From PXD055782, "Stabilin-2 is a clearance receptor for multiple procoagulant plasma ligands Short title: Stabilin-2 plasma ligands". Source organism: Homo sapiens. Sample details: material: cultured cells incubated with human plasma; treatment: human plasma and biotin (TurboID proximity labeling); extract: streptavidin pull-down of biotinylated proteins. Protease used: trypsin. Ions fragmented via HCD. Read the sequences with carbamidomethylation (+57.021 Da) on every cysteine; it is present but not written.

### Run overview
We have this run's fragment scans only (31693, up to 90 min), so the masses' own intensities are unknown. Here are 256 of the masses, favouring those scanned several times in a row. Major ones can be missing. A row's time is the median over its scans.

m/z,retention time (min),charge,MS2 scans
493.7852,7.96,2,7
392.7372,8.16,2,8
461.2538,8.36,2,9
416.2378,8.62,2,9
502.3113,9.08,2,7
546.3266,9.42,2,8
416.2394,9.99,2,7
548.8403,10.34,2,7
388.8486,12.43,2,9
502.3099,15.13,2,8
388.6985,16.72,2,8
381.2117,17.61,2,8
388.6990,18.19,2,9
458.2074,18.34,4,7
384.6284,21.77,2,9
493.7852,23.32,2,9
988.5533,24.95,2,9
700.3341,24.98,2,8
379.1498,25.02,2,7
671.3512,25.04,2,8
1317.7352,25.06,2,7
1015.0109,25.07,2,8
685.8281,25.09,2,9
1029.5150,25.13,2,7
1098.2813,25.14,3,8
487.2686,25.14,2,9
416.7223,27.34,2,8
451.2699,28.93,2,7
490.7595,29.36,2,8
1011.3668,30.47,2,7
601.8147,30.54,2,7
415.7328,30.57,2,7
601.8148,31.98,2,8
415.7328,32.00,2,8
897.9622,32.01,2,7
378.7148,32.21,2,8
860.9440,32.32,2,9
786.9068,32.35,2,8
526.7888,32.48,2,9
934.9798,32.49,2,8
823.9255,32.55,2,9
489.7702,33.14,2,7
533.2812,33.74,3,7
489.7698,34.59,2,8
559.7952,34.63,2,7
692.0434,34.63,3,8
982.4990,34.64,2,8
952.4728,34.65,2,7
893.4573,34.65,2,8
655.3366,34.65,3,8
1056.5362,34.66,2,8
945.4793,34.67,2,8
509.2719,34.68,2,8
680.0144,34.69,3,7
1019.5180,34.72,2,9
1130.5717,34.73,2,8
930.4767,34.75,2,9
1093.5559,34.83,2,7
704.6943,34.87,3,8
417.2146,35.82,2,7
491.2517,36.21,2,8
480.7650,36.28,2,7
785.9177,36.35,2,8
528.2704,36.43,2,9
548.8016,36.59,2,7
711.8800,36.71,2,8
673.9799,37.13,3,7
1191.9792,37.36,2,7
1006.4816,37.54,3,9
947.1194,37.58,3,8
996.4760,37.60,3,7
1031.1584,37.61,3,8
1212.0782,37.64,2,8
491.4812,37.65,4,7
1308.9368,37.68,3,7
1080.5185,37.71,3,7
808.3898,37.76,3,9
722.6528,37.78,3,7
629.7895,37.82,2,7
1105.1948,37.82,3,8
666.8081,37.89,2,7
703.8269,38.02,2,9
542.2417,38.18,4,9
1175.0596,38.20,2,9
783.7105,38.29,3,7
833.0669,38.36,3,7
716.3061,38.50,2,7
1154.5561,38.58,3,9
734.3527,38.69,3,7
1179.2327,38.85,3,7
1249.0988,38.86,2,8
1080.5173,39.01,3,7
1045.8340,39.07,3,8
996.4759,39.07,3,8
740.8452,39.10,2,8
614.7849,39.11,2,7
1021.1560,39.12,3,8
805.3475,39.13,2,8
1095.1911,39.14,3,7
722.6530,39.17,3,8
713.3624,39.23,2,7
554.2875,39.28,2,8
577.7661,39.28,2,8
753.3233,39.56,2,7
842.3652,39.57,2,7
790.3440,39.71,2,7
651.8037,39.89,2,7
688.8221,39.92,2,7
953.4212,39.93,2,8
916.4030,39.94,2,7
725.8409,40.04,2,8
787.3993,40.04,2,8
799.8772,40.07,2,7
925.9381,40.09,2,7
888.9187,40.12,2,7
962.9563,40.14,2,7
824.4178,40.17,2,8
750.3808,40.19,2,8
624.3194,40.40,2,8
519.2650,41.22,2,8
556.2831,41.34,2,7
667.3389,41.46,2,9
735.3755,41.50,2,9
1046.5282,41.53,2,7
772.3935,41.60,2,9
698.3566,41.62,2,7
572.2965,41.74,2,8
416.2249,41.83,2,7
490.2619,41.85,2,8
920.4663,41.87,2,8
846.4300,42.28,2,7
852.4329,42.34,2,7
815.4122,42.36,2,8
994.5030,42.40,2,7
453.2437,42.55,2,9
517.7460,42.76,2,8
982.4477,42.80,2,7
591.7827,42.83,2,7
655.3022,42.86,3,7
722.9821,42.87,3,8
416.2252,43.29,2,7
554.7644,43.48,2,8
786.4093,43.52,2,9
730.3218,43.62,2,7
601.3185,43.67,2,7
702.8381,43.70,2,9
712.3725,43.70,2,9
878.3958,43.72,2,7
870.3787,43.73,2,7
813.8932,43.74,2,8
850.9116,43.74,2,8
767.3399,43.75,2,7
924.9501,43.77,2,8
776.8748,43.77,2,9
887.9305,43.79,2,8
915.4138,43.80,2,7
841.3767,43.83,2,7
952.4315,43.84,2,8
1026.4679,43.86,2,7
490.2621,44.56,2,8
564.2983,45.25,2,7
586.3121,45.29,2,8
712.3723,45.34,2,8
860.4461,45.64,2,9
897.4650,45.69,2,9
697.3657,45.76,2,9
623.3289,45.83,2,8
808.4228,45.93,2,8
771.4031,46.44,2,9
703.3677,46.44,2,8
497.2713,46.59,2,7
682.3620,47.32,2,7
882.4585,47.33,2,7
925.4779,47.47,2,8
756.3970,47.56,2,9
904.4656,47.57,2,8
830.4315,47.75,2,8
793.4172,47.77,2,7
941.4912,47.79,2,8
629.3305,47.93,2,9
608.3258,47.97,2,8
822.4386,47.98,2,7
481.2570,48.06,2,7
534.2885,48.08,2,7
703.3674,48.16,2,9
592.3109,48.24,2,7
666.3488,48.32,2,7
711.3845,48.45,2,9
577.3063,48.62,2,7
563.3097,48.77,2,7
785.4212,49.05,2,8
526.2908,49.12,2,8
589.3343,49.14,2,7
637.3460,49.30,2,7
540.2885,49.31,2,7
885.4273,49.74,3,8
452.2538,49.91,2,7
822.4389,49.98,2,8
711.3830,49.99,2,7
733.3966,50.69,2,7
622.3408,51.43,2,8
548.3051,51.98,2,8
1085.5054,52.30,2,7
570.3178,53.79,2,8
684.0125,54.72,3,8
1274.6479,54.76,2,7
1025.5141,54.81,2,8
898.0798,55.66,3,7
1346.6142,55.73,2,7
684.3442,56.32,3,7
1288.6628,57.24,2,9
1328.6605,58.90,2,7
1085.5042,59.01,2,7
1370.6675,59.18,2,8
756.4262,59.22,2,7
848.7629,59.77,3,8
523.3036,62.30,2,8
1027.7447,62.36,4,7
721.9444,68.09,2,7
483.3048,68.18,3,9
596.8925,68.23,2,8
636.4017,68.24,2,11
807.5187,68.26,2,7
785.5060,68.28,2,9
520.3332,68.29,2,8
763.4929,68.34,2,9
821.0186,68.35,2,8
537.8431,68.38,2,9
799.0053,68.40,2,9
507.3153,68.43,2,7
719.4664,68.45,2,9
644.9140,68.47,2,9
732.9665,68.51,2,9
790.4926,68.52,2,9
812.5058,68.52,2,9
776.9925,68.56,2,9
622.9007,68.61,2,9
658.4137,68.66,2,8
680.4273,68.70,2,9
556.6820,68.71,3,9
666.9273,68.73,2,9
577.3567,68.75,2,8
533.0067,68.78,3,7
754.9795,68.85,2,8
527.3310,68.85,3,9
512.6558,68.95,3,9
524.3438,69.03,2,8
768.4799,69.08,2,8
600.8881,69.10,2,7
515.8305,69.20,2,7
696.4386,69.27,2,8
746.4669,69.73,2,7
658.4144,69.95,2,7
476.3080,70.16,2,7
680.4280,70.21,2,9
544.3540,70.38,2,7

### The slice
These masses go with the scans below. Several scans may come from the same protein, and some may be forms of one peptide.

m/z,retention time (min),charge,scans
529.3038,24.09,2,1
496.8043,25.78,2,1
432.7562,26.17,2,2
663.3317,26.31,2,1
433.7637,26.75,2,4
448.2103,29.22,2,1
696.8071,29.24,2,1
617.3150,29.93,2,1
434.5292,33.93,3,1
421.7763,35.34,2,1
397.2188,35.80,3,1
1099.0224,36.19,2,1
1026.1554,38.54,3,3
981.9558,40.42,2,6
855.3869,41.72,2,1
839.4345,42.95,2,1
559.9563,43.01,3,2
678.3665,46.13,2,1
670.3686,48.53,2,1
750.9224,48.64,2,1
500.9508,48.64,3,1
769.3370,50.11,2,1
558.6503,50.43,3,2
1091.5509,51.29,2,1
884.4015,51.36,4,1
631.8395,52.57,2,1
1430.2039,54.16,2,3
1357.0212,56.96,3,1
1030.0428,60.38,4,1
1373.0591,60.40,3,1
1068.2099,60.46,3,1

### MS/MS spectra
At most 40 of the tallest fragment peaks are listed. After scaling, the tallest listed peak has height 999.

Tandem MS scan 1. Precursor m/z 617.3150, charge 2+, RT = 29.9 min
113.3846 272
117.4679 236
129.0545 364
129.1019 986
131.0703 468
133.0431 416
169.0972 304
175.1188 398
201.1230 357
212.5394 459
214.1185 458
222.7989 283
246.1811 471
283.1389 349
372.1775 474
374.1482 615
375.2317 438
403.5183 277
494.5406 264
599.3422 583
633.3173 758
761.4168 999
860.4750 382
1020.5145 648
Explained peaks: 175.1188 y1 | 375.2317 y3 | 633.3173 y5 | 761.4168 y6 | 860.4750 y7 | 1020.5145 y8 | 214.1185 b2 | 374.1482 b3 | 201.1230 internal IS | 372.1775 internal EEI | 133.0431 immonium C(cam)
Match: VNCVKEEISR [99%]
Source protein: Thioredoxin domain-containing protein 16 (TXNDC16, Q9P2K2)

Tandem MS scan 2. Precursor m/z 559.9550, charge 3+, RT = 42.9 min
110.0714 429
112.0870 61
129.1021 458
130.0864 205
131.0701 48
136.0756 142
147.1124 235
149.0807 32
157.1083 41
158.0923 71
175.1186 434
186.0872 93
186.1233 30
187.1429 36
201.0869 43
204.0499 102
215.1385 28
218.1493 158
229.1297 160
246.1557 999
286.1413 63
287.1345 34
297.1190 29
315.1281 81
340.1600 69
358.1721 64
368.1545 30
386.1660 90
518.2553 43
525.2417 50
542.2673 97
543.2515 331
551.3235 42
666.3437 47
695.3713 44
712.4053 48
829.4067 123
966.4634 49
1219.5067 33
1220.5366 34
Explained peaks: 147.1124 y1 | 218.1493 y2 | 666.3437 y6 | 829.4067 y7 | 966.4634 y8 | 186.1233 b2 | 129.1021 y1-H2O | 130.0864 y1-NH3 | 695.3713 b7-NH3 | 286.1413 internal GDL | 110.0714 immonium H | 136.0756 immonium Y
Match: KGDLLNAHYDGYLAK [90%]
Source protein: Peptidyl-prolyl cis-trans isomerase FKBP7 (FKBP7, Q9Y680)

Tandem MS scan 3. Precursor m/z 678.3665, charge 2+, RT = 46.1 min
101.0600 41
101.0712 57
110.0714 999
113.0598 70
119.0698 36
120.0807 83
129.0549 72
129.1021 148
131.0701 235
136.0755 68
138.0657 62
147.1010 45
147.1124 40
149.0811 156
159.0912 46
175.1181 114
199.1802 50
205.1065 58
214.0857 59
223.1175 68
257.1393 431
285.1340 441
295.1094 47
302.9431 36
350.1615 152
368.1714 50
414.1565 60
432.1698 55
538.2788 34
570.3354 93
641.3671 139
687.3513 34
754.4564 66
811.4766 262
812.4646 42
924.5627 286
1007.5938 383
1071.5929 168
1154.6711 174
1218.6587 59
Explained peaks: 175.1181 y1 | 570.3354 y5 | 641.3671 y6 | 754.4564 y7 | 811.4766 y8 | 924.5627 y9 | 1071.5929 y10 | 1218.6587 y11 | 285.1340 b2 | 432.1698 b3 | 1007.5938 y10-CH4SO | 1154.6711 y11-CH4SO | 368.1714 b3-CH4SO | 414.1565 b3-H2O | 538.2788 b5-CH4SO | 257.1393 a2 | 295.1094 internal FM[+15.9949] | 110.0714 immonium H | 120.0807 immonium F
Match: HFM[+15.9949]LGIAPNLAR [99%]
Source protein: D-glucuronyl C5-epimerase (GLCE, O94923)

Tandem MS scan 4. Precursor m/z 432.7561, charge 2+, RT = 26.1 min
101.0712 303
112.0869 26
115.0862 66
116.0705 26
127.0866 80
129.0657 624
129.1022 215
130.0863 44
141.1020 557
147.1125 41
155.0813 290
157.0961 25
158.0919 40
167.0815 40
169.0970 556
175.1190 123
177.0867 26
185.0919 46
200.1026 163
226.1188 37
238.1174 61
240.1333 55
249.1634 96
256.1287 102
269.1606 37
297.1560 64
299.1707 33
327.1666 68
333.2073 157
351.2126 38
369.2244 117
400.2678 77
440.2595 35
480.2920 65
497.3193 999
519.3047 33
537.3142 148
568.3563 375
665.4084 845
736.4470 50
Explained peaks: 147.1125 y1 | 400.2678 y3 | 497.3193 y4 | 249.1634 y4++ | 568.3563 y5 | 665.4084 y6 | 333.2073 y6++ | 736.4470 y7 | 129.0657 b2 | 200.1026 b3 | 297.1560 b4 | 129.1022 y1-H2O | 130.0863 y1-NH3 | 480.2920 y4-NH3 | 101.0712 a2 | 269.1606 a4 | 141.1020 internal AP-CO | 169.0970 internal AP | 240.1333 internal AAP | 351.2126 internal PPR | 519.3047 internal PAPPR | 112.0869 immonium R-NH3
Match: GAAPAPPRK [99%]
Source protein: Treacle protein (TCOF1, Q13428)

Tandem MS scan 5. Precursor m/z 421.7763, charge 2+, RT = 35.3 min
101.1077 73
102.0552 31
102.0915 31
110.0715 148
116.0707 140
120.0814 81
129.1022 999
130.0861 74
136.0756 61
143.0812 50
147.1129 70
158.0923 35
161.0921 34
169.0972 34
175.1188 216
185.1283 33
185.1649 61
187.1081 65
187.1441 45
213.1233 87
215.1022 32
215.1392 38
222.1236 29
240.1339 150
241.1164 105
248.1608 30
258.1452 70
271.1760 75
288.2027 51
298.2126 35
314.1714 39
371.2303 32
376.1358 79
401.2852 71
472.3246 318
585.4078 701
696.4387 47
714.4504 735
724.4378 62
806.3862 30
Explained peaks: 175.1188 y1 | 288.2027 y2 | 401.2852 y3 | 472.3246 y4 | 585.4078 y5 | 714.4504 y6 | 258.1452 b2 | 371.2303 b3 | 158.0923 y1-NH3 | 271.1760 y2-NH3 | 696.4387 y6-H2O | 240.1339 b2-H2O | 241.1164 b2-NH3 | 213.1233 b4-NH3++ | 101.1077 a1 | 185.1283 internal IA | 298.2126 internal IAI | 314.1714 internal EIA | 102.0552 immonium E
Match: KEIAILR [99%]
Source protein: Cell cycle progression protein 1 (CCPG1, Q9ULG6) (or a close relative)

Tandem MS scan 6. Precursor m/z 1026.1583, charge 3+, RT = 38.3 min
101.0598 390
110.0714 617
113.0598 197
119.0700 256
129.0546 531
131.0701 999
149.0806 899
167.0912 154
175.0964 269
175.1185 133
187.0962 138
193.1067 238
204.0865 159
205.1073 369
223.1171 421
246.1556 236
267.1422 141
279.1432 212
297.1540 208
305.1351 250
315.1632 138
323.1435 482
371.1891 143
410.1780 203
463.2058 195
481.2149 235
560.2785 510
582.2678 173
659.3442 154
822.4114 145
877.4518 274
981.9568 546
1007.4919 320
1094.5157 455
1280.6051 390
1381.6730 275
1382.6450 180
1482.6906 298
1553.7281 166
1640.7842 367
Explained peaks: 323.1435 b3 | 410.1780 b4 | 481.2149 b5 | 582.2678 b6 | 305.1351 b3-H2O | 463.2058 b5-H2O | 110.0714 immonium H
Match: NAHSATTWSGQYVGGAEARINTQWLLTSG [60%]
Source protein: Streptavidin (P22629, Streptomyces avidinii), a common contaminant, if the peptide is right

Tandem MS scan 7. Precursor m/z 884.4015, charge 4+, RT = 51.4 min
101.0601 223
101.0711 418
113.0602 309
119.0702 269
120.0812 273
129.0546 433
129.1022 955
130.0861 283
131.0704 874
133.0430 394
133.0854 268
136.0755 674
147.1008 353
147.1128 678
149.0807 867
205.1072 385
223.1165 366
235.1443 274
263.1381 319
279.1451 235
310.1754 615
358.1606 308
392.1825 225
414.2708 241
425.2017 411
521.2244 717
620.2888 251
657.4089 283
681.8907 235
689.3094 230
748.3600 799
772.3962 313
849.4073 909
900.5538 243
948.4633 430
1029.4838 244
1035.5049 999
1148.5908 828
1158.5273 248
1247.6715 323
Explained peaks: 147.1128 y1 | 310.1754 y2 | 425.2017 y3 | 1029.4838 y8 | 1158.5273 y9 | 129.1022 y1-H2O | 130.0861 y1-NH3 | 358.1606 internal DEL | 392.1825 internal DYL | 101.0711 immonium Q | 120.0812 immonium F | 133.0430 immonium C(cam) | 136.0755 immonium Y
Match: KIHEDELNDMKDYLSQCQQEQESFIDYK at M+1 [55%]
Source protein: Cell cycle progression protein 1 (CCPG1, Q9ULG6), if the peptide is right

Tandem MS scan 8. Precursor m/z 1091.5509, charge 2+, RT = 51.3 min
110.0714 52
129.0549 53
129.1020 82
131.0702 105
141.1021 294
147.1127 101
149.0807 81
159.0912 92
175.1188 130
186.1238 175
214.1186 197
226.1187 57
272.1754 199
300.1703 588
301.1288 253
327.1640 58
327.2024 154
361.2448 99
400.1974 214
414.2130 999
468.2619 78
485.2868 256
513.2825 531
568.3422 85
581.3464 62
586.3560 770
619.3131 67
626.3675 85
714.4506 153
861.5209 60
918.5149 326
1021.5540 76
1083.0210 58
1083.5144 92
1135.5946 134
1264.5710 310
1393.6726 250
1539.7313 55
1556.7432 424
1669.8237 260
Explained peaks: 147.1127 y1 | 361.2448 y3 | 586.3560 y5 | 714.4506 y6 | 861.5209 y7 | 1021.5540 y8 | 1135.5946 y9 | 1393.6726 y11 | 1556.7432 y12 | 1669.8237 y13 | 300.1703 b2 | 414.2130 b3 | 513.2825 b4 | 626.3675 b5 | 129.1020 y1-H2O | 568.3422 y5-H2O | 272.1754 a2 | 485.2868 a4 | 186.1238 internal NV-CO | 214.1186 internal NV | 226.1187 internal PQ | 301.1288 internal WN | 327.1640 internal PQT | 327.2024 internal NVI | 400.1974 internal WNV | 159.0912 immonium W
Match: IWNVIYEENCFKPQTIK [99%]
Source protein: ERO1-like protein alpha (ERO1A, Q96HE7)

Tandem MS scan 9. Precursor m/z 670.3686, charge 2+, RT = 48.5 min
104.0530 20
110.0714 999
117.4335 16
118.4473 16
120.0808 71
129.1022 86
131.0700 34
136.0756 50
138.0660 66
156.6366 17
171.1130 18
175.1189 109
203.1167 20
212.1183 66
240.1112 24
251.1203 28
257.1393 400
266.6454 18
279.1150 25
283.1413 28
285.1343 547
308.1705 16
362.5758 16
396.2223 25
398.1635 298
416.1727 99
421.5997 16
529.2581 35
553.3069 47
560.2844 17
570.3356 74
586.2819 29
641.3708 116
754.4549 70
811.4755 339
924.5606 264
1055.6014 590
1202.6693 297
Against scan 3, this peptide measures about 16.00 Da lighter. Recurring here: that scan's b2, y1, y5, y6, y7, y8 and y9. Shifted by that mass: scan 3's b3 to 416.1727, y10 to 1055.6014, y11 to 1202.6693.
Explained peaks: 175.1189 y1 | 570.3356 y5 | 641.3708 y6 | 754.4549 y7 | 811.4755 y8 | 924.5606 y9 | 1055.6014 y10 | 1202.6693 y11 | 285.1343 b2 | 416.1727 b3 | 529.2581 b4 | 586.2819 b5 | 553.3069 y5-NH3 | 398.1635 b3-H2O | 257.1393 a2 | 171.1130 internal LG | 251.1203 internal FM-CO | 279.1150 internal FM | 283.1413 internal APN | 396.2223 internal IAPN | 104.0530 immonium M | 110.0714 immonium H | 120.0808 immonium F
Match: HFMLGIAPNLAR [99%]
Source protein: D-glucuronyl C5-epimerase (GLCE, O94923)

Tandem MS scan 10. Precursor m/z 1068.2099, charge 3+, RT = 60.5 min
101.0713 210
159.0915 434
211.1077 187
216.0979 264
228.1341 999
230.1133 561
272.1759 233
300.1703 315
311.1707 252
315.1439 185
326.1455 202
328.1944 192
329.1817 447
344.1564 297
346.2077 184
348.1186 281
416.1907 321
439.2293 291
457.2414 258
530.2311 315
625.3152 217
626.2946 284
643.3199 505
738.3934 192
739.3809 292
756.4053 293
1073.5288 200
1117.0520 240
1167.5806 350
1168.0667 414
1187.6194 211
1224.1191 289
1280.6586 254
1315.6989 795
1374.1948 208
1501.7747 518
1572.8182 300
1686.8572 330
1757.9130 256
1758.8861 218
Explained peaks: 1187.6194 y11 | 1315.6989 y12 | 1501.7747 y13 | 1572.8182 y14 | 1686.8572 y15 | 1757.9130 y16 | 1073.5288 y20++ | 1117.0520 y21++ | 1167.5806 y22++ | 1224.1191 y23++ | 1280.6586 y24++ | 228.1341 b2 | 329.1817 b3 | 457.2414 b4 | 643.3199 b5 | 756.4053 b6 | 211.1077 b2-NH3 | 311.1707 b3-H2O | 439.2293 b4-H2O | 625.3152 b5-H2O | 626.2946 b5-NH3 | 738.3934 b6-H2O | 739.3809 b6-NH3 | 216.0979 internal NT | 230.1133 internal TQ | 272.1759 internal WL-CO | 300.1703 internal WL | 315.1439 internal QW | 326.1455 internal NTQ-H2O | 344.1564 internal NTQ | 416.1907 internal TQW | 101.0713 immonium Q | 159.0915 immonium W
Match: INTQWLLTSGTTEANAWKSTLVGHD[-18.0106]TFTK [55%]; or INTQWLLTSGTTEANAWKS[-18.0106]TLVGHDTFTK [10%]; or INTQWLLTSGTTEANAWKST[-18.0106]LVGHDTFTK [5%]; or INTQWLLTSGTTEANAWKSTLVGHDT[-18.0106]FTK [5%]
Too few site-determining ions to place the modification firmly.
Source protein: Streptavidin (P22629, Streptomyces avidinii), a common contaminant, if the peptide is right

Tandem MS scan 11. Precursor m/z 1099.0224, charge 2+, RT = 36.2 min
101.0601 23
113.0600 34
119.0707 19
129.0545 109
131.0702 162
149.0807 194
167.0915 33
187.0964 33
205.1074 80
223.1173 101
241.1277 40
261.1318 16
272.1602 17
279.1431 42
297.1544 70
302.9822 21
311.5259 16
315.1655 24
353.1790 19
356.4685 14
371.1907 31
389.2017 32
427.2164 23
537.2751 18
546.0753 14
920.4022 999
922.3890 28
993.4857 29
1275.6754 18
Explained peaks: -
Match: no peptide assigned

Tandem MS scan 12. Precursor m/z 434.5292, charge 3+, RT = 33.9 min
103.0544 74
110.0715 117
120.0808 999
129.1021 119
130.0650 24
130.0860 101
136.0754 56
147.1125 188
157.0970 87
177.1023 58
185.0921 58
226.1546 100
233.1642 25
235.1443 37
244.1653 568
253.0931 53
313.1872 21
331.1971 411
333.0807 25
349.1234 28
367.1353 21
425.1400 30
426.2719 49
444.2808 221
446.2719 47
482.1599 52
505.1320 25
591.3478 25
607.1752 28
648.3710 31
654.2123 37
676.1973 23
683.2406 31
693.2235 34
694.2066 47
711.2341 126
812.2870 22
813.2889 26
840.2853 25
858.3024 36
Explained peaks: 147.1125 y1 | 244.1653 y2 | 331.1971 y3 | 444.2808 y4 | 591.3478 y5 | 648.3710 y6 | 367.1353 b3 | 482.1599 b4 | 654.2123 b6 | 711.2341 b7 | 858.3024 b8 | 129.1021 y1-H2O | 130.0860 y1-NH3 | 226.1546 y2-H2O | 313.1872 y3-H2O | 157.0970 y3-H2O++ | 426.2719 y4-H2O | 349.1234 b3-H2O | 693.2235 b7-H2O | 694.2066 b7-NH3 | 840.2853 b8-H2O | 683.2406 a7 | 185.0921 internal SP | 253.0931 internal DH | 425.1400 internal DHDG | 110.0715 immonium H | 120.0808 immonium F
Match: NDHDGDGFISPK [99%]
Source protein: Peptidyl-prolyl cis-trans isomerase FKBP7 (FKBP7, Q9Y680)

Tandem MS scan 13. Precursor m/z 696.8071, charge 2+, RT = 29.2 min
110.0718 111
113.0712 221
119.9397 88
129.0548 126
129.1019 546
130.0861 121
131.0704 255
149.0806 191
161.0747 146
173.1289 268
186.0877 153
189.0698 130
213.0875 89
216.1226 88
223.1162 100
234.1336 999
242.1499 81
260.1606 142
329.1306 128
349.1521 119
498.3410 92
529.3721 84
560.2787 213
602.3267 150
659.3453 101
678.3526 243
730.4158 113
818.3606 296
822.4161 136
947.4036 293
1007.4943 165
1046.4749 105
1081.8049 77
Explained peaks: 260.1606 y2 | 818.3606 y8 | 947.4036 y9 | 1046.4749 y10 | 189.0698 b2 | 129.1019 y1-H2O | 130.0861 y1-NH3 | 242.1499 y2-H2O | 329.1306 b4-H2O | 161.0747 a2
Match: GMGTVEGGDQSNP[+15.9949]K [40%]
Source protein: Treacle protein (TCOF1, Q13428), if the peptide is right

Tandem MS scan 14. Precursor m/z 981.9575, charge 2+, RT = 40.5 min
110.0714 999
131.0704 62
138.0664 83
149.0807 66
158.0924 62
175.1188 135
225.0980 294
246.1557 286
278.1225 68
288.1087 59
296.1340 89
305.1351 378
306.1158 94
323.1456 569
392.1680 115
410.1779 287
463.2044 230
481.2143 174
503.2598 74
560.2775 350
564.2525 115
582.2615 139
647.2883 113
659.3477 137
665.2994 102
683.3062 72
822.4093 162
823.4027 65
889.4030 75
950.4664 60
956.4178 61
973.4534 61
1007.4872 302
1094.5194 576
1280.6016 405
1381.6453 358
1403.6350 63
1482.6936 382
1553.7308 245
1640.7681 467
Explained peaks: 175.1188 y1 | 246.1557 y2 | 503.2598 y5 | 560.2775 y6 | 659.3477 y7 | 822.4093 y8 | 950.4664 y9 | 1007.4872 y10 | 1094.5194 y11 | 1280.6016 y12 | 1381.6453 y13 | 1482.6936 y14 | 1553.7308 y15 | 1640.7681 y16 | 323.1456 b3 | 410.1779 b4 | 481.2143 b5 | 582.2615 b6 | 683.3062 b7 | 956.4178 b9 | 1403.6350 b13 | 305.1351 b3-H2O | 306.1158 b3-NH3 | 392.1680 b4-H2O | 463.2044 b5-H2O | 564.2525 b6-H2O | 665.2994 b7-H2O | 158.0924 a2 | 225.0980 internal HS | 278.1225 internal AHS-H2O | 296.1340 internal AHS | 110.0714 immonium H
Match: NAHSATTWSGQYVGGAEAR [99%]
Source protein: Streptavidin (P22629, Streptomyces avidinii), a common contaminant

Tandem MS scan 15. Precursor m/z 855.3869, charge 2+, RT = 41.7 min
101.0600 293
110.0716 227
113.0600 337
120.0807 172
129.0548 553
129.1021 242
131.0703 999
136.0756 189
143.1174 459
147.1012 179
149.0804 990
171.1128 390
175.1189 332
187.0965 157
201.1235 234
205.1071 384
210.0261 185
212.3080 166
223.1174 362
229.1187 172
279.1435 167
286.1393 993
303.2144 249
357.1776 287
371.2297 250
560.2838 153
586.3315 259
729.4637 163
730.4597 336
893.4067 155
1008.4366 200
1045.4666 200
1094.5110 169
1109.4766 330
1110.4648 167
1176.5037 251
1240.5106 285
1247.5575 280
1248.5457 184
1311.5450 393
Explained peaks: 175.1189 y1 | 303.2144 y2 | 586.3315 y5 | 893.4067 y7 | 1008.4366 y8 | 1109.4766 y9 | 1240.5106 y10 | 1311.5450 y11 | 171.1128 b2 | 286.1393 b3 | 1045.4666 y9-CH4SO | 1247.5575 y11-CH4SO | 143.1174 a2
Match: GLDIAMTDM[+15.9949]CPGEKR [99%]
Source protein: Peptidyl-prolyl cis-trans isomerase FKBP7 (FKBP7, Q9Y680)

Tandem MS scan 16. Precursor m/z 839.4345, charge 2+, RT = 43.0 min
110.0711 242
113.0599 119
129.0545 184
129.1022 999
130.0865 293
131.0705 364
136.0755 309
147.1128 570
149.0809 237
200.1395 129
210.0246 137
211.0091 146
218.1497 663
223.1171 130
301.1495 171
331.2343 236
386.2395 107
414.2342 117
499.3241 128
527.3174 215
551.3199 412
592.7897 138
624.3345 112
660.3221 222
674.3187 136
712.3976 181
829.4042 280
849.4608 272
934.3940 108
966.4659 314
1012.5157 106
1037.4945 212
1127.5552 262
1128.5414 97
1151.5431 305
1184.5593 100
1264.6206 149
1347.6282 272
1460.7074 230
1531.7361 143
Same neutral mass as scan 2, in a different charge state and at about the same time. The peaks in common include scan 2's y1, y2, y7 and y8.
Explained peaks: 147.1128 y1 | 218.1497 y2 | 331.2343 y3 | 551.3199 y5 | 829.4042 y7 | 966.4659 y8 | 1037.4945 y9 | 1151.5431 y10 | 1264.6206 y11 | 301.1495 b3 | 414.2342 b4 | 527.3174 b5 | 712.3976 b7 | 849.4608 b8 | 1012.5157 b9 | 1127.5552 b10 | 1184.5593 b11 | 592.7897 b11++ | 1347.6282 b12 | 674.3187 b12++ | 1460.7074 b13 | 1531.7361 b14 | 129.1022 y1-H2O | 130.0865 y1-NH3 | 200.1395 y2-H2O | 624.3345 b6-NH3 | 386.2395 a4 | 499.3241 a5 | 110.0711 immonium H | 136.0755 immonium Y
Match: KGDLLNAHYDGYLAK [99%]
Source protein: Peptidyl-prolyl cis-trans isomerase FKBP7 (FKBP7, Q9Y680)

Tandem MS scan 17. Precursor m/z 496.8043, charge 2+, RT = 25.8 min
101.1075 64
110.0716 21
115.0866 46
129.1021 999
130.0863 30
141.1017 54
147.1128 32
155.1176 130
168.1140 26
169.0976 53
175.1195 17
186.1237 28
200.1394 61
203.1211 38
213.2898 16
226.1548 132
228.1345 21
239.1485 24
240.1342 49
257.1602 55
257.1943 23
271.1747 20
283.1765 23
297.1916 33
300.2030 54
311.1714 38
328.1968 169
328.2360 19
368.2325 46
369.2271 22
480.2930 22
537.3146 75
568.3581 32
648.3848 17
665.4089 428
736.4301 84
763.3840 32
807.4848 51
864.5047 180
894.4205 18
Relative to scan 4, the neutral mass is about 128.10 Da heavier. Shared peaks include scan 4's y1, y5 and y6. Shifted by that mass: that scan's b2 to 257.1602 (b3 here), b3 to 328.1968 (b4 here).
Explained peaks: 147.1128 y1 | 568.3581 y5 | 665.4089 y6 | 807.4848 y8 | 864.5047 y9 | 186.1237 b2 | 257.1602 b3 | 328.1968 b4 | 129.1021 y1-H2O | 130.0863 y1-NH3 | 480.2930 y4-NH3 | 648.3848 y6-NH3 | 168.1140 b2-H2O | 169.0976 b2-NH3 | 239.1485 b3-H2O | 240.1342 b3-NH3 | 311.1714 b4-NH3 | 101.1075 a1 | 300.2030 a4
Match: KGAAPAPPRK [99%]
Source protein: Treacle protein (TCOF1, Q13428)

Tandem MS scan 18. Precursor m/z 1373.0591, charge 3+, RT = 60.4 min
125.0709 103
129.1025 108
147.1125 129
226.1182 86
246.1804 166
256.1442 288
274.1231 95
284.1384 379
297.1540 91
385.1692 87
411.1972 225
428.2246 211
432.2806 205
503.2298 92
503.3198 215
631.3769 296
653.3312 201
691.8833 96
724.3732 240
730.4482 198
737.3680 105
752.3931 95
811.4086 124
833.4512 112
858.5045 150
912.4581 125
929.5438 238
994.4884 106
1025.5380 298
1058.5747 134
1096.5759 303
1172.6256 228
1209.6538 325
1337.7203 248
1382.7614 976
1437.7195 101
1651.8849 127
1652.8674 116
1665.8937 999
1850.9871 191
Explained peaks: 147.1125 y1 | 246.1804 y2 | 432.2806 y4 | 503.3198 y5 | 631.3769 y6 | 730.4482 y7 | 858.5045 y8 | 929.5438 y9 | 1058.5747 y10 | 1172.6256 y11 | 1382.7614 y13 | 691.8833 y13++ | 1665.8937 y15 | 833.4512 y15++ | 1850.9871 y17 | 428.2246 b5 | 653.3312 b7 | 724.3732 b8 | 811.4086 b9 | 912.4581 b10 | 1025.5380 b11 | 1096.5759 b12 | 1209.6538 b13 | 1337.7203 b14 | 1651.8849 b17 | 129.1025 y1-H2O | 297.1540 b4-NH3 | 411.1972 b5-NH3 | 226.1182 internal PQ | 256.1442 internal PW-CO | 274.1231 internal CL | 284.1384 internal PW | 503.2298 internal ITQC
Match: KGAGNPQASTLALQSNITQCLLGQPWPLNEAQVQASVVK [99%]
Source protein: Treacle protein (TCOF1, Q13428)

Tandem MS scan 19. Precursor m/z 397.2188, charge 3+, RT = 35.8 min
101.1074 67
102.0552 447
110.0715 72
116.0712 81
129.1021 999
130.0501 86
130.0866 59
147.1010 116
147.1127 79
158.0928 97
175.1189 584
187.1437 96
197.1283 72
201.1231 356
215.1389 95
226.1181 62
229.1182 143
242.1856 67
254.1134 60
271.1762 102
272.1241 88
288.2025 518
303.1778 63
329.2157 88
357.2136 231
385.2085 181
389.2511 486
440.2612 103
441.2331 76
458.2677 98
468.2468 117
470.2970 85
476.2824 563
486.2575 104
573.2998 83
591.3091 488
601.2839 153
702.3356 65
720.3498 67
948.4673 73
Explained peaks: 175.1189 y1 | 288.2025 y2 | 389.2511 y3 | 476.2824 y4 | 591.3091 y5 | 720.3498 y6 | 948.4673 y8 | 242.1856 b2 | 357.2136 b3 | 470.2970 b4 | 158.0928 y1-NH3 | 271.1762 y2-NH3 | 458.2677 y4-H2O | 573.2998 y5-H2O | 702.3356 y6-H2O | 329.2157 a3 | 187.1437 internal TL-CO | 197.1283 internal TL-H2O | 201.1231 internal DL-CO | 215.1389 internal TL | 229.1182 internal DL | 486.2575 internal KDLE | 101.1074 immonium K | 102.0552 immonium E
Match: LKDLEDSTLR [98%]
Source protein: Isoform 4 of Inhibitor of nuclear factor kappa-B kinase-interacting protein (IKBIP, Q70UQ0-4)

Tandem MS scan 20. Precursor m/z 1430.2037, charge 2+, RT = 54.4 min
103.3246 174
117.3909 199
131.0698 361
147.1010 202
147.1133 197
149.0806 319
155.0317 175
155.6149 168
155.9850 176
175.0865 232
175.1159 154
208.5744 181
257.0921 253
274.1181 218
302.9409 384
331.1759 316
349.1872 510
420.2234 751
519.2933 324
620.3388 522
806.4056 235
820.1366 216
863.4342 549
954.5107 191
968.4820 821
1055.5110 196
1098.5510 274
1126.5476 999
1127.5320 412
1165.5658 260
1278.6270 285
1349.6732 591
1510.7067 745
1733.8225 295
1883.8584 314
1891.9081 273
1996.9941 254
Explained peaks: 147.1133 y1 | 349.1872 y2 | 420.2234 y3 | 519.2933 y4 | 620.3388 y5 | 806.4056 y6 | 863.4342 y7 | 1349.6732 y13 | 1733.8225 y17 | 1891.9081 y19 | 968.4820 b8 | 1055.5110 b9 | 1126.5476 b10 | 1510.7067 b14 | 1883.8584 b19 | 1996.9941 b20 | 331.1759 y2-H2O | 1098.5510 a10 | 274.1181 internal AW[+15.9949]
Match: YVLTGRYDSAPATDGSGTALGWTVAW[+15.9949]K [40%]
Source protein: Streptavidin (P22629, Streptomyces avidinii), a common contaminant, if the peptide is right

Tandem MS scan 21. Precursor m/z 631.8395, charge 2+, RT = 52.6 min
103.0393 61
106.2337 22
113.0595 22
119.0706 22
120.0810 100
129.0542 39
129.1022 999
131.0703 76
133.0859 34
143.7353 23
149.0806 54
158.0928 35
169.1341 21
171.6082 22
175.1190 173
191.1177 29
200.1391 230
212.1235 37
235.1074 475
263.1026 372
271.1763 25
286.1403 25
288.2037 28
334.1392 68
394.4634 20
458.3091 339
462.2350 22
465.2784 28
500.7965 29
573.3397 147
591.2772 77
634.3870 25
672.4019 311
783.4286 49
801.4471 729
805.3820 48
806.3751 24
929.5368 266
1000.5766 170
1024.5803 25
Explained peaks: 175.1190 y1 | 288.2037 y2 | 458.3091 y4 | 573.3397 y5 | 672.4019 y6 | 801.4471 y7 | 929.5368 y8 | 465.2784 y8++ | 1000.5766 y9 | 500.7965 y9++ | 263.1026 b2 | 334.1392 b3 | 462.2350 b4 | 591.2772 b5 | 805.3820 b7 | 158.0928 y1-NH3 | 271.1763 y2-NH3 | 783.4286 y7-H2O | 235.1074 a2 | 200.1391 internal AK | 286.1403 internal DGL | 120.0810 immonium F
Match: DFAKEVDGLLR [99%]
Source protein: DnaJ homolog subfamily C member 10 (DNAJC10, Q8IXB1)

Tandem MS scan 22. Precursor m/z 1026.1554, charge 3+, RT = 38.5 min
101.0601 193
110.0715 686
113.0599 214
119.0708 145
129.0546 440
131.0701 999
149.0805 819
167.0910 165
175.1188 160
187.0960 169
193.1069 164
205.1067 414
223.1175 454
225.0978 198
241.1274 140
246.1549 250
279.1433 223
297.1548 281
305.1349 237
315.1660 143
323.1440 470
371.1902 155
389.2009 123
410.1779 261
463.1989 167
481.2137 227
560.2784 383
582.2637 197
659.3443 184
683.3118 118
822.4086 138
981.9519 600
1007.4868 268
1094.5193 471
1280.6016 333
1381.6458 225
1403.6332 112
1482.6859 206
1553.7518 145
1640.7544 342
Against scan 14, the neutral mass is about 1113.54 Da heavier. Shared peaks include that scan's b3, b4, b5, b6, b7 and b13.
Explained peaks: 323.1440 b3 | 410.1779 b4 | 481.2137 b5 | 582.2637 b6 | 683.3118 b7 | 1403.6332 b13 | 305.1349 b3-H2O | 463.1989 b5-H2O | 110.0715 immonium H
Match: NAHSATTWSGQYVGGAEARINTQWLLTSG [60%]
Source protein: Streptavidin (P22629, Streptomyces avidinii), a common contaminant, if the peptide is right

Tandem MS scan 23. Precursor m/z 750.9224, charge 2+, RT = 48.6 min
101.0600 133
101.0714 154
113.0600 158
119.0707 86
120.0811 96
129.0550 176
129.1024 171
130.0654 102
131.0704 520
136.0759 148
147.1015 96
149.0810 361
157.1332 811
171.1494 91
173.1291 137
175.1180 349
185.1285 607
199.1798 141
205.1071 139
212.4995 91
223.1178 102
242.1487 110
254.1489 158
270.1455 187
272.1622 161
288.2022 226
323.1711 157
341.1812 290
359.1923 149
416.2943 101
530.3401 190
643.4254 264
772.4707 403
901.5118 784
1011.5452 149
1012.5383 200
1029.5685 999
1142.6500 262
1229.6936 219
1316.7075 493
Explained peaks: 175.1180 y1 | 288.2022 y2 | 416.2943 y3 | 530.3401 y4 | 643.4254 y5 | 772.4707 y6 | 901.5118 y7 | 1029.5685 y8 | 1142.6500 y9 | 1229.6936 y10 | 1316.7075 y11 | 185.1285 b2 | 272.1622 b3 | 359.1923 b4 | 1011.5452 y8-H2O | 1012.5383 y8-NH3 | 254.1489 b3-H2O | 341.1812 b4-H2O | 157.1332 a2 | 242.1487 internal LQ | 101.0714 immonium Q
Match: ALSSLQEELNKLR [99%]
Source protein: Cell cycle progression protein 1 (CCPG1, Q9ULG6)

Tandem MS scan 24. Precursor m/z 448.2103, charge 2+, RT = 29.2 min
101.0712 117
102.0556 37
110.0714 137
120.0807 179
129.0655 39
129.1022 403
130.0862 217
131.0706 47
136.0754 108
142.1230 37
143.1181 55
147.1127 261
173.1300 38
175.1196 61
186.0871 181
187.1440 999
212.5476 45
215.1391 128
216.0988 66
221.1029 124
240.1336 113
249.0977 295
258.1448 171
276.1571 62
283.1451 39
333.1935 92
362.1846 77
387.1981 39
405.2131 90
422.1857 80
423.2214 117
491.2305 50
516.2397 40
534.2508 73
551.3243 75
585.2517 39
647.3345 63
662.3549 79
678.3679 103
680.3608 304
Explained peaks: 147.1127 y1 | 276.1571 y2 | 534.2508 y4 | 647.3345 y5 | 249.0977 b2 | 362.1846 b3 | 491.2305 b4 | 129.1022 y1-H2O | 130.0862 y1-NH3 | 258.1448 y2-H2O | 516.2397 y4-H2O | 221.1029 a2 | 101.0712 immonium Q | 102.0556 immonium E | 110.0714 immonium H
Match: [-17.0265]-QHLEEEK [99%]
Source protein: Cell cycle progression protein 1 (CCPG1, Q9ULG6)

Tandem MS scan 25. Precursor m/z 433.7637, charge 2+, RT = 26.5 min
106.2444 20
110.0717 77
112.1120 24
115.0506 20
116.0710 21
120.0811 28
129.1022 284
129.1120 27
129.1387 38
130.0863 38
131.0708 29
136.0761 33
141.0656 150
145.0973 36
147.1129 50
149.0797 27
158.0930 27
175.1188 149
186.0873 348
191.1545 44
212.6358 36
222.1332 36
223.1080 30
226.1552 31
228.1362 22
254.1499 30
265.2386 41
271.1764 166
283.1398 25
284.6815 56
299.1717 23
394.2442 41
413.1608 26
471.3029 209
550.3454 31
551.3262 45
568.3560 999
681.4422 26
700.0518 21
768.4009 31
Explained peaks: 175.1188 y1 | 471.3029 y4 | 568.3560 y5 | 284.6815 y5++ | 681.4422 y6 | 115.0506 b2 | 186.0873 b3 | 299.1717 b4 | 551.3262 y5-NH3 | 158.0930 a3 | 271.1764 a4 | 394.2442 internal PPAK | 129.1120 immonium R
Match: GGALPPAKR [99%]
Source protein: Treacle protein (TCOF1, Q13428)

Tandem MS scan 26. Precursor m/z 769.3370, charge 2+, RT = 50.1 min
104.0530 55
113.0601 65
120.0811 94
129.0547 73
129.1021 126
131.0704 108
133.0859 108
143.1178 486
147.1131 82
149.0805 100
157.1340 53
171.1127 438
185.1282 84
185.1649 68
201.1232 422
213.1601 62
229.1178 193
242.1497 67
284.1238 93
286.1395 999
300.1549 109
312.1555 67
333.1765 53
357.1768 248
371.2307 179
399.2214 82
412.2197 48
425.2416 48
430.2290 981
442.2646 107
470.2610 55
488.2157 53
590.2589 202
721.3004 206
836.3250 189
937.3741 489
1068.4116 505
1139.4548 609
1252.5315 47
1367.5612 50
Against scan 15, this peptide measures about 172.10 Da lighter. Recurring here: scan 15's b2 and b3. Moved by the same mass: scan 15's y7 to 721.3004 (y6 here), y8 to 836.3250 (y7 here), y9 to 937.3741 (y8 here), y10 to 1068.4116 (y9 here), y11 to 1139.4548 (y10 here).
Explained peaks: 147.1131 y1 | 333.1765 y3 | 430.2290 y4 | 590.2589 y5 | 721.3004 y6 | 836.3250 y7 | 937.3741 y8 | 1068.4116 y9 | 1139.4548 y10 | 1252.5315 y11 | 1367.5612 y12 | 171.1127 b2 | 286.1395 b3 | 399.2214 b4 | 470.2610 b5 | 129.1021 y1-H2O | 412.2197 y4-H2O | 143.1178 a2 | 371.2307 a4 | 442.2646 a5 | 157.1340 internal IA-CO | 185.1282 internal IA | 201.1232 internal LD-CO | 229.1178 internal LD | 284.1238 internal PGE | 300.1549 internal DIA | 104.0530 immonium M
Match: GLDIAMTDMCPGEK [99%]
Source protein: Peptidyl-prolyl cis-trans isomerase FKBP7 (FKBP7, Q9Y680)

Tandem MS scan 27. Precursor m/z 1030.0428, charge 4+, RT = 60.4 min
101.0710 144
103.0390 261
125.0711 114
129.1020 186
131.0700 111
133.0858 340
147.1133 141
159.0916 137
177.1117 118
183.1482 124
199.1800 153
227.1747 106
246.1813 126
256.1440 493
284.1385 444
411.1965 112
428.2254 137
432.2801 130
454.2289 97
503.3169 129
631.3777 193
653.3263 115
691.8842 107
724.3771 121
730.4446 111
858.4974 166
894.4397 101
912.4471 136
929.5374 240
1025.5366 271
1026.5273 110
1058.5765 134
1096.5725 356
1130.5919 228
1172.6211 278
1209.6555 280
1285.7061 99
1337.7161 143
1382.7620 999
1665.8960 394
Same neutral mass as scan 18, at another charge and at about the same time. Recurring here: that scan's y7, y8, y9, y10, y11, y13, y13++ and y15.
Explained peaks: 147.1133 y1 | 246.1813 y2 | 432.2801 y4 | 503.3169 y5 | 631.3777 y6 | 730.4446 y7 | 858.4974 y8 | 929.5374 y9 | 1058.5765 y10 | 1172.6211 y11 | 1285.7061 y12 | 1382.7620 y13 | 691.8842 y13++ | 1665.8960 y15 | 428.2254 b5 | 653.3263 b7 | 724.3771 b8 | 912.4471 b10 | 1025.5366 b11 | 1096.5725 b12 | 1209.6555 b13 | 1337.7161 b14 | 129.1020 y1-H2O | 411.1965 b5-NH3 | 894.4397 b10-H2O | 199.1800 internal LL-CO | 227.1747 internal LL | 256.1440 internal PW-CO | 284.1385 internal PW | 454.2289 internal PLNE | 101.0710 immonium Q | 159.0916 immonium W
Match: KGAGNPQASTLALQSNITQCLLGQPWPLNEAQVQASVVK [99%]
Source protein: Treacle protein (TCOF1, Q13428)

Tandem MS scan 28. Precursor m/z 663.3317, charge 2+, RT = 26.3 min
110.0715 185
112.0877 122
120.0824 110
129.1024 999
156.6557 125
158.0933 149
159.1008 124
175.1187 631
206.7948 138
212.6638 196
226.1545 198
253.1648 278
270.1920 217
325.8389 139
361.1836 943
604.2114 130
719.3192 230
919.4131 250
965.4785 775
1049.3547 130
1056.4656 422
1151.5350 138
Explained peaks: 175.1187 y1 | 361.1836 y3 | 719.3192 y7 | 919.4131 y9 | 1056.4656 y10 | 270.1920 b2 | 965.4785 b9 | 1151.5350 b11 | 158.0933 y1-NH3 | 253.1648 b2-NH3 | 110.0715 immonium H | 112.0877 immonium R-NH3
Match: LRHAESVGDGER [90%]
Source protein: Alpha-2-macroglobulin receptor-associated protein (LRPAP1, P30533)

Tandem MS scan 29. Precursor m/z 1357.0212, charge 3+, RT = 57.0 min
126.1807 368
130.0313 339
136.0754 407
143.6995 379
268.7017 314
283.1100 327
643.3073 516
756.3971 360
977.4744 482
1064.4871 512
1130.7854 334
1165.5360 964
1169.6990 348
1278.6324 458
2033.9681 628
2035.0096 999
Explained peaks: 2035.0096 y18 | 2033.9681 b18 | 136.0754 immonium Y
Match: TDLRFQSSAVMALQEAREAYLVGLFEDTNLCAIHAK at M+1 [30%]; or QVSASELHTSGILGPETLRDLAQGTKTLQEVTEMDSVK [20%]
The fragments do not clearly separate these candidates.
Source protein: Histone H3-7 (H3-7, Q5TEC6), if the peptide is right

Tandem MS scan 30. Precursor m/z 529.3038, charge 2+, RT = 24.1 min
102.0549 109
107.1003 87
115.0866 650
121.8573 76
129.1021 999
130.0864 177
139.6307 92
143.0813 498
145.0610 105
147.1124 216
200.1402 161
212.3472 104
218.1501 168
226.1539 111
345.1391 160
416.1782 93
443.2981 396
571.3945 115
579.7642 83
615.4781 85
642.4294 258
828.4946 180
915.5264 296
Explained peaks: 147.1124 y1 | 218.1501 y2 | 443.2981 y4 | 571.3945 y5 | 642.4294 y6 | 828.4946 y8 | 915.5264 y9 | 143.0813 b2 | 416.1782 b5 | 129.1021 y1-H2O | 130.0864 y1-NH3 | 200.1402 y2-H2O | 115.0866 a2 | 145.0610 internal SG | 226.1539 internal KP | 345.1391 internal ASGE | 102.0549 immonium E
Match: AASGEAKPKAK [99%]
Source protein: Histone H1.4 (H1-4, P10412) (or a close relative)

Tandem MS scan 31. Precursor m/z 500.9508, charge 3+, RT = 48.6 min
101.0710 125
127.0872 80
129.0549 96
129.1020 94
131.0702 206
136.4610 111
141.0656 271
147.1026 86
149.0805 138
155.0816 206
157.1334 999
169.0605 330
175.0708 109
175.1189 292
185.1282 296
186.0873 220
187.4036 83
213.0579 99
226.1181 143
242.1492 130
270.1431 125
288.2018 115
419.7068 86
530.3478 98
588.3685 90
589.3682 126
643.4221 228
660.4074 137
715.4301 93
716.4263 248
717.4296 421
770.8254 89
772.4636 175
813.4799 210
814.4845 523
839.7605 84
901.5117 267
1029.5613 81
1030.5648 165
Same neutral mass as scan 23, at another charge and at about the same time. Recurring here: scan 23's b2, y1, y2, y4, y5, y6, y7 and y8.
Explained peaks: 175.1189 y1 | 288.2018 y2 | 530.3478 y4 | 643.4221 y5 | 772.4636 y6 | 901.5117 y7 | 1029.5613 y8 | 185.1282 b2 | 157.1334 a2 | 101.0710 immonium Q
Match: ALSSLQEELNKLR [99%]
Source protein: Cell cycle progression protein 1 (CCPG1, Q9ULG6)

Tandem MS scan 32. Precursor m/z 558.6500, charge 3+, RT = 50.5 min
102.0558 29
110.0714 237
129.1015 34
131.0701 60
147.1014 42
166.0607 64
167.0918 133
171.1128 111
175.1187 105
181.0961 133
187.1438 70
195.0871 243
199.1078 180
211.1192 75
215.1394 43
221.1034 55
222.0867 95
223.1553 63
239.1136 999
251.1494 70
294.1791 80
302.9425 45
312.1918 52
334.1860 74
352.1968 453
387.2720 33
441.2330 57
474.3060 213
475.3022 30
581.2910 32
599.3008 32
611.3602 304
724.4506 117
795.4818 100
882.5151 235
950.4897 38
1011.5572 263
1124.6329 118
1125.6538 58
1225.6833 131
Explained peaks: 175.1187 y1 | 387.2720 y3 | 474.3060 y4 | 611.3602 y5 | 724.4506 y6 | 795.4818 y7 | 882.5151 y8 | 1011.5572 y9 | 1124.6329 y10 | 1225.6833 y11 | 239.1136 b2 | 352.1968 b3 | 950.4897 b9 | 221.1034 b2-H2O | 334.1860 b3-H2O | 211.1192 a2 | 171.1128 internal PT-CO | 181.0961 internal PT-H2O | 187.1438 internal TI-CO | 199.1078 internal PT | 215.1394 internal TI | 223.1553 internal HL-CO | 251.1494 internal HL | 294.1791 internal LPT-H2O | 312.1918 internal LPT | 441.2330 internal PTIE | 599.3008 internal PTIESA | 102.0558 immonium E | 110.0714 immonium H
Match: THLPTIESAIHSVLR [99%]
Source protein: Isoform 4 of Inhibitor of nuclear factor kappa-B kinase-interacting protein (IKBIP, Q70UQ0-4)

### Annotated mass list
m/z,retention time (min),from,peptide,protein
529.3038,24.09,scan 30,AASGEAKPKAK,H1-4 (or a close relative)
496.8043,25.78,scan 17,KGAAPAPPRK,TCOF1
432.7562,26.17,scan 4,GAAPAPPRK,TCOF1
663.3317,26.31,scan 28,LRHAESVGDGER,LRPAP1
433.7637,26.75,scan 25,GGALPPAKR,TCOF1
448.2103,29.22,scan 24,[-17.0265]-QHLEEEK,CCPG1
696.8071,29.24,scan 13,GMGTVEGGDQSNP[+15.9949]K (only a guess),"TCOF1, if the peptide is right"
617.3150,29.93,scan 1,VNCVKEEISR,TXNDC16
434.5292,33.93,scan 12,NDHDGDGFISPK,FKBP7
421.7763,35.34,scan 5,KEIAILR,CCPG1 (or a close relative)
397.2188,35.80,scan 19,LKDLEDSTLR,IKBIP
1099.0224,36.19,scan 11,not assigned,-
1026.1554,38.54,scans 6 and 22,NAHSATTWSGQYVGGAEARINTQWLLTSG (uncertain),"Streptavidin (P22629) of Streptomyces avidinii, a contaminant, if the peptide is right"
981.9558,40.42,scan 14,NAHSATTWSGQYVGGAEAR,"Streptavidin (P22629) of Streptomyces avidinii, a contaminant"
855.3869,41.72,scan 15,GLDIAMTDM[+15.9949]CPGEKR,FKBP7
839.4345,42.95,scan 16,KGDLLNAHYDGYLAK,FKBP7
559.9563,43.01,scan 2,KGDLLNAHYDGYLAK,FKBP7
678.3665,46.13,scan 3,HFM[+15.9949]LGIAPNLAR,GLCE
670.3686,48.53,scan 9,HFMLGIAPNLAR,GLCE
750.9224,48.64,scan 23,ALSSLQEELNKLR,CCPG1
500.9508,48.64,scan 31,ALSSLQEELNKLR,CCPG1
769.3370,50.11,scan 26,GLDIAMTDMCPGEK,FKBP7
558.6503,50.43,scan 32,THLPTIESAIHSVLR,IKBIP
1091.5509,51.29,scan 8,IWNVIYEENCFKPQTIK,ERO1A
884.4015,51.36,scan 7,KIHEDELNDMKDYLSQCQQEQESFIDYK at M+1 (uncertain),"CCPG1, if the peptide is right"
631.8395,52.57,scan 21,DFAKEVDGLLR,DNAJC10
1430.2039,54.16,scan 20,YVLTGRYDSAPATDGSGTALGWTVAW[+15.9949]K (only a guess),"Streptavidin (P22629) of Streptomyces avidinii, a contaminant, if the peptide is right"
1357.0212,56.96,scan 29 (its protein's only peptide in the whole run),TDLRFQSSAVMALQEAREAYLVGLFEDTNLCAIHAK at M+1 (only a guess),"H3-7, if the peptide is right (rests on one peptide)"
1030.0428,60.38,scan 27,KGAGNPQASTLALQSNITQCLLGQPWPLNEAQVQASVVK,TCOF1
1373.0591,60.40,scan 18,KGAGNPQASTLALQSNITQCLLGQPWPLNEAQVQASVVK,TCOF1
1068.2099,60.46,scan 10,INTQWLLTSGTTEANAWKSTLVGHD[-18.0106]TFTK (uncertain),"Streptavidin (P22629) of Streptomyces avidinii, a contaminant, if the peptide is right"

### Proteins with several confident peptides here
- Scans 2, 12, 15, 16 and 26: 4 peptides of Peptidyl-prolyl cis-trans isomerase FKBP7 (FKBP7, Q9Y680). These scans cover residues 52-66, 95-109 and 201-212 of its 222 residues.
- Scans 4, 17, 18, 25 and 27: 4 peptides of Treacle protein (TCOF1, Q13428). These scans cover residues 254-262, 449-458 and 1279-1317 of its 1488 residues. Scan 13 may belong here too.
- Scans 5, 23, 24 and 31: 3 peptides of Cell cycle progression protein 1 (CCPG1, Q9ULG6). These scans cover residues 320-332, 356-362 and 422-428 of its 757 residues. 1 of the peptides could also come from a close relative. Scan 7 may belong here too.
- Scans 19 and 32: 2 peptides of Isoform 4 of Inhibitor of nuclear factor kappa-B kinase-interacting protein (IKBIP, Q70UQ0-4). These scans cover residues 202-211 and 271-285 of its 377 residues.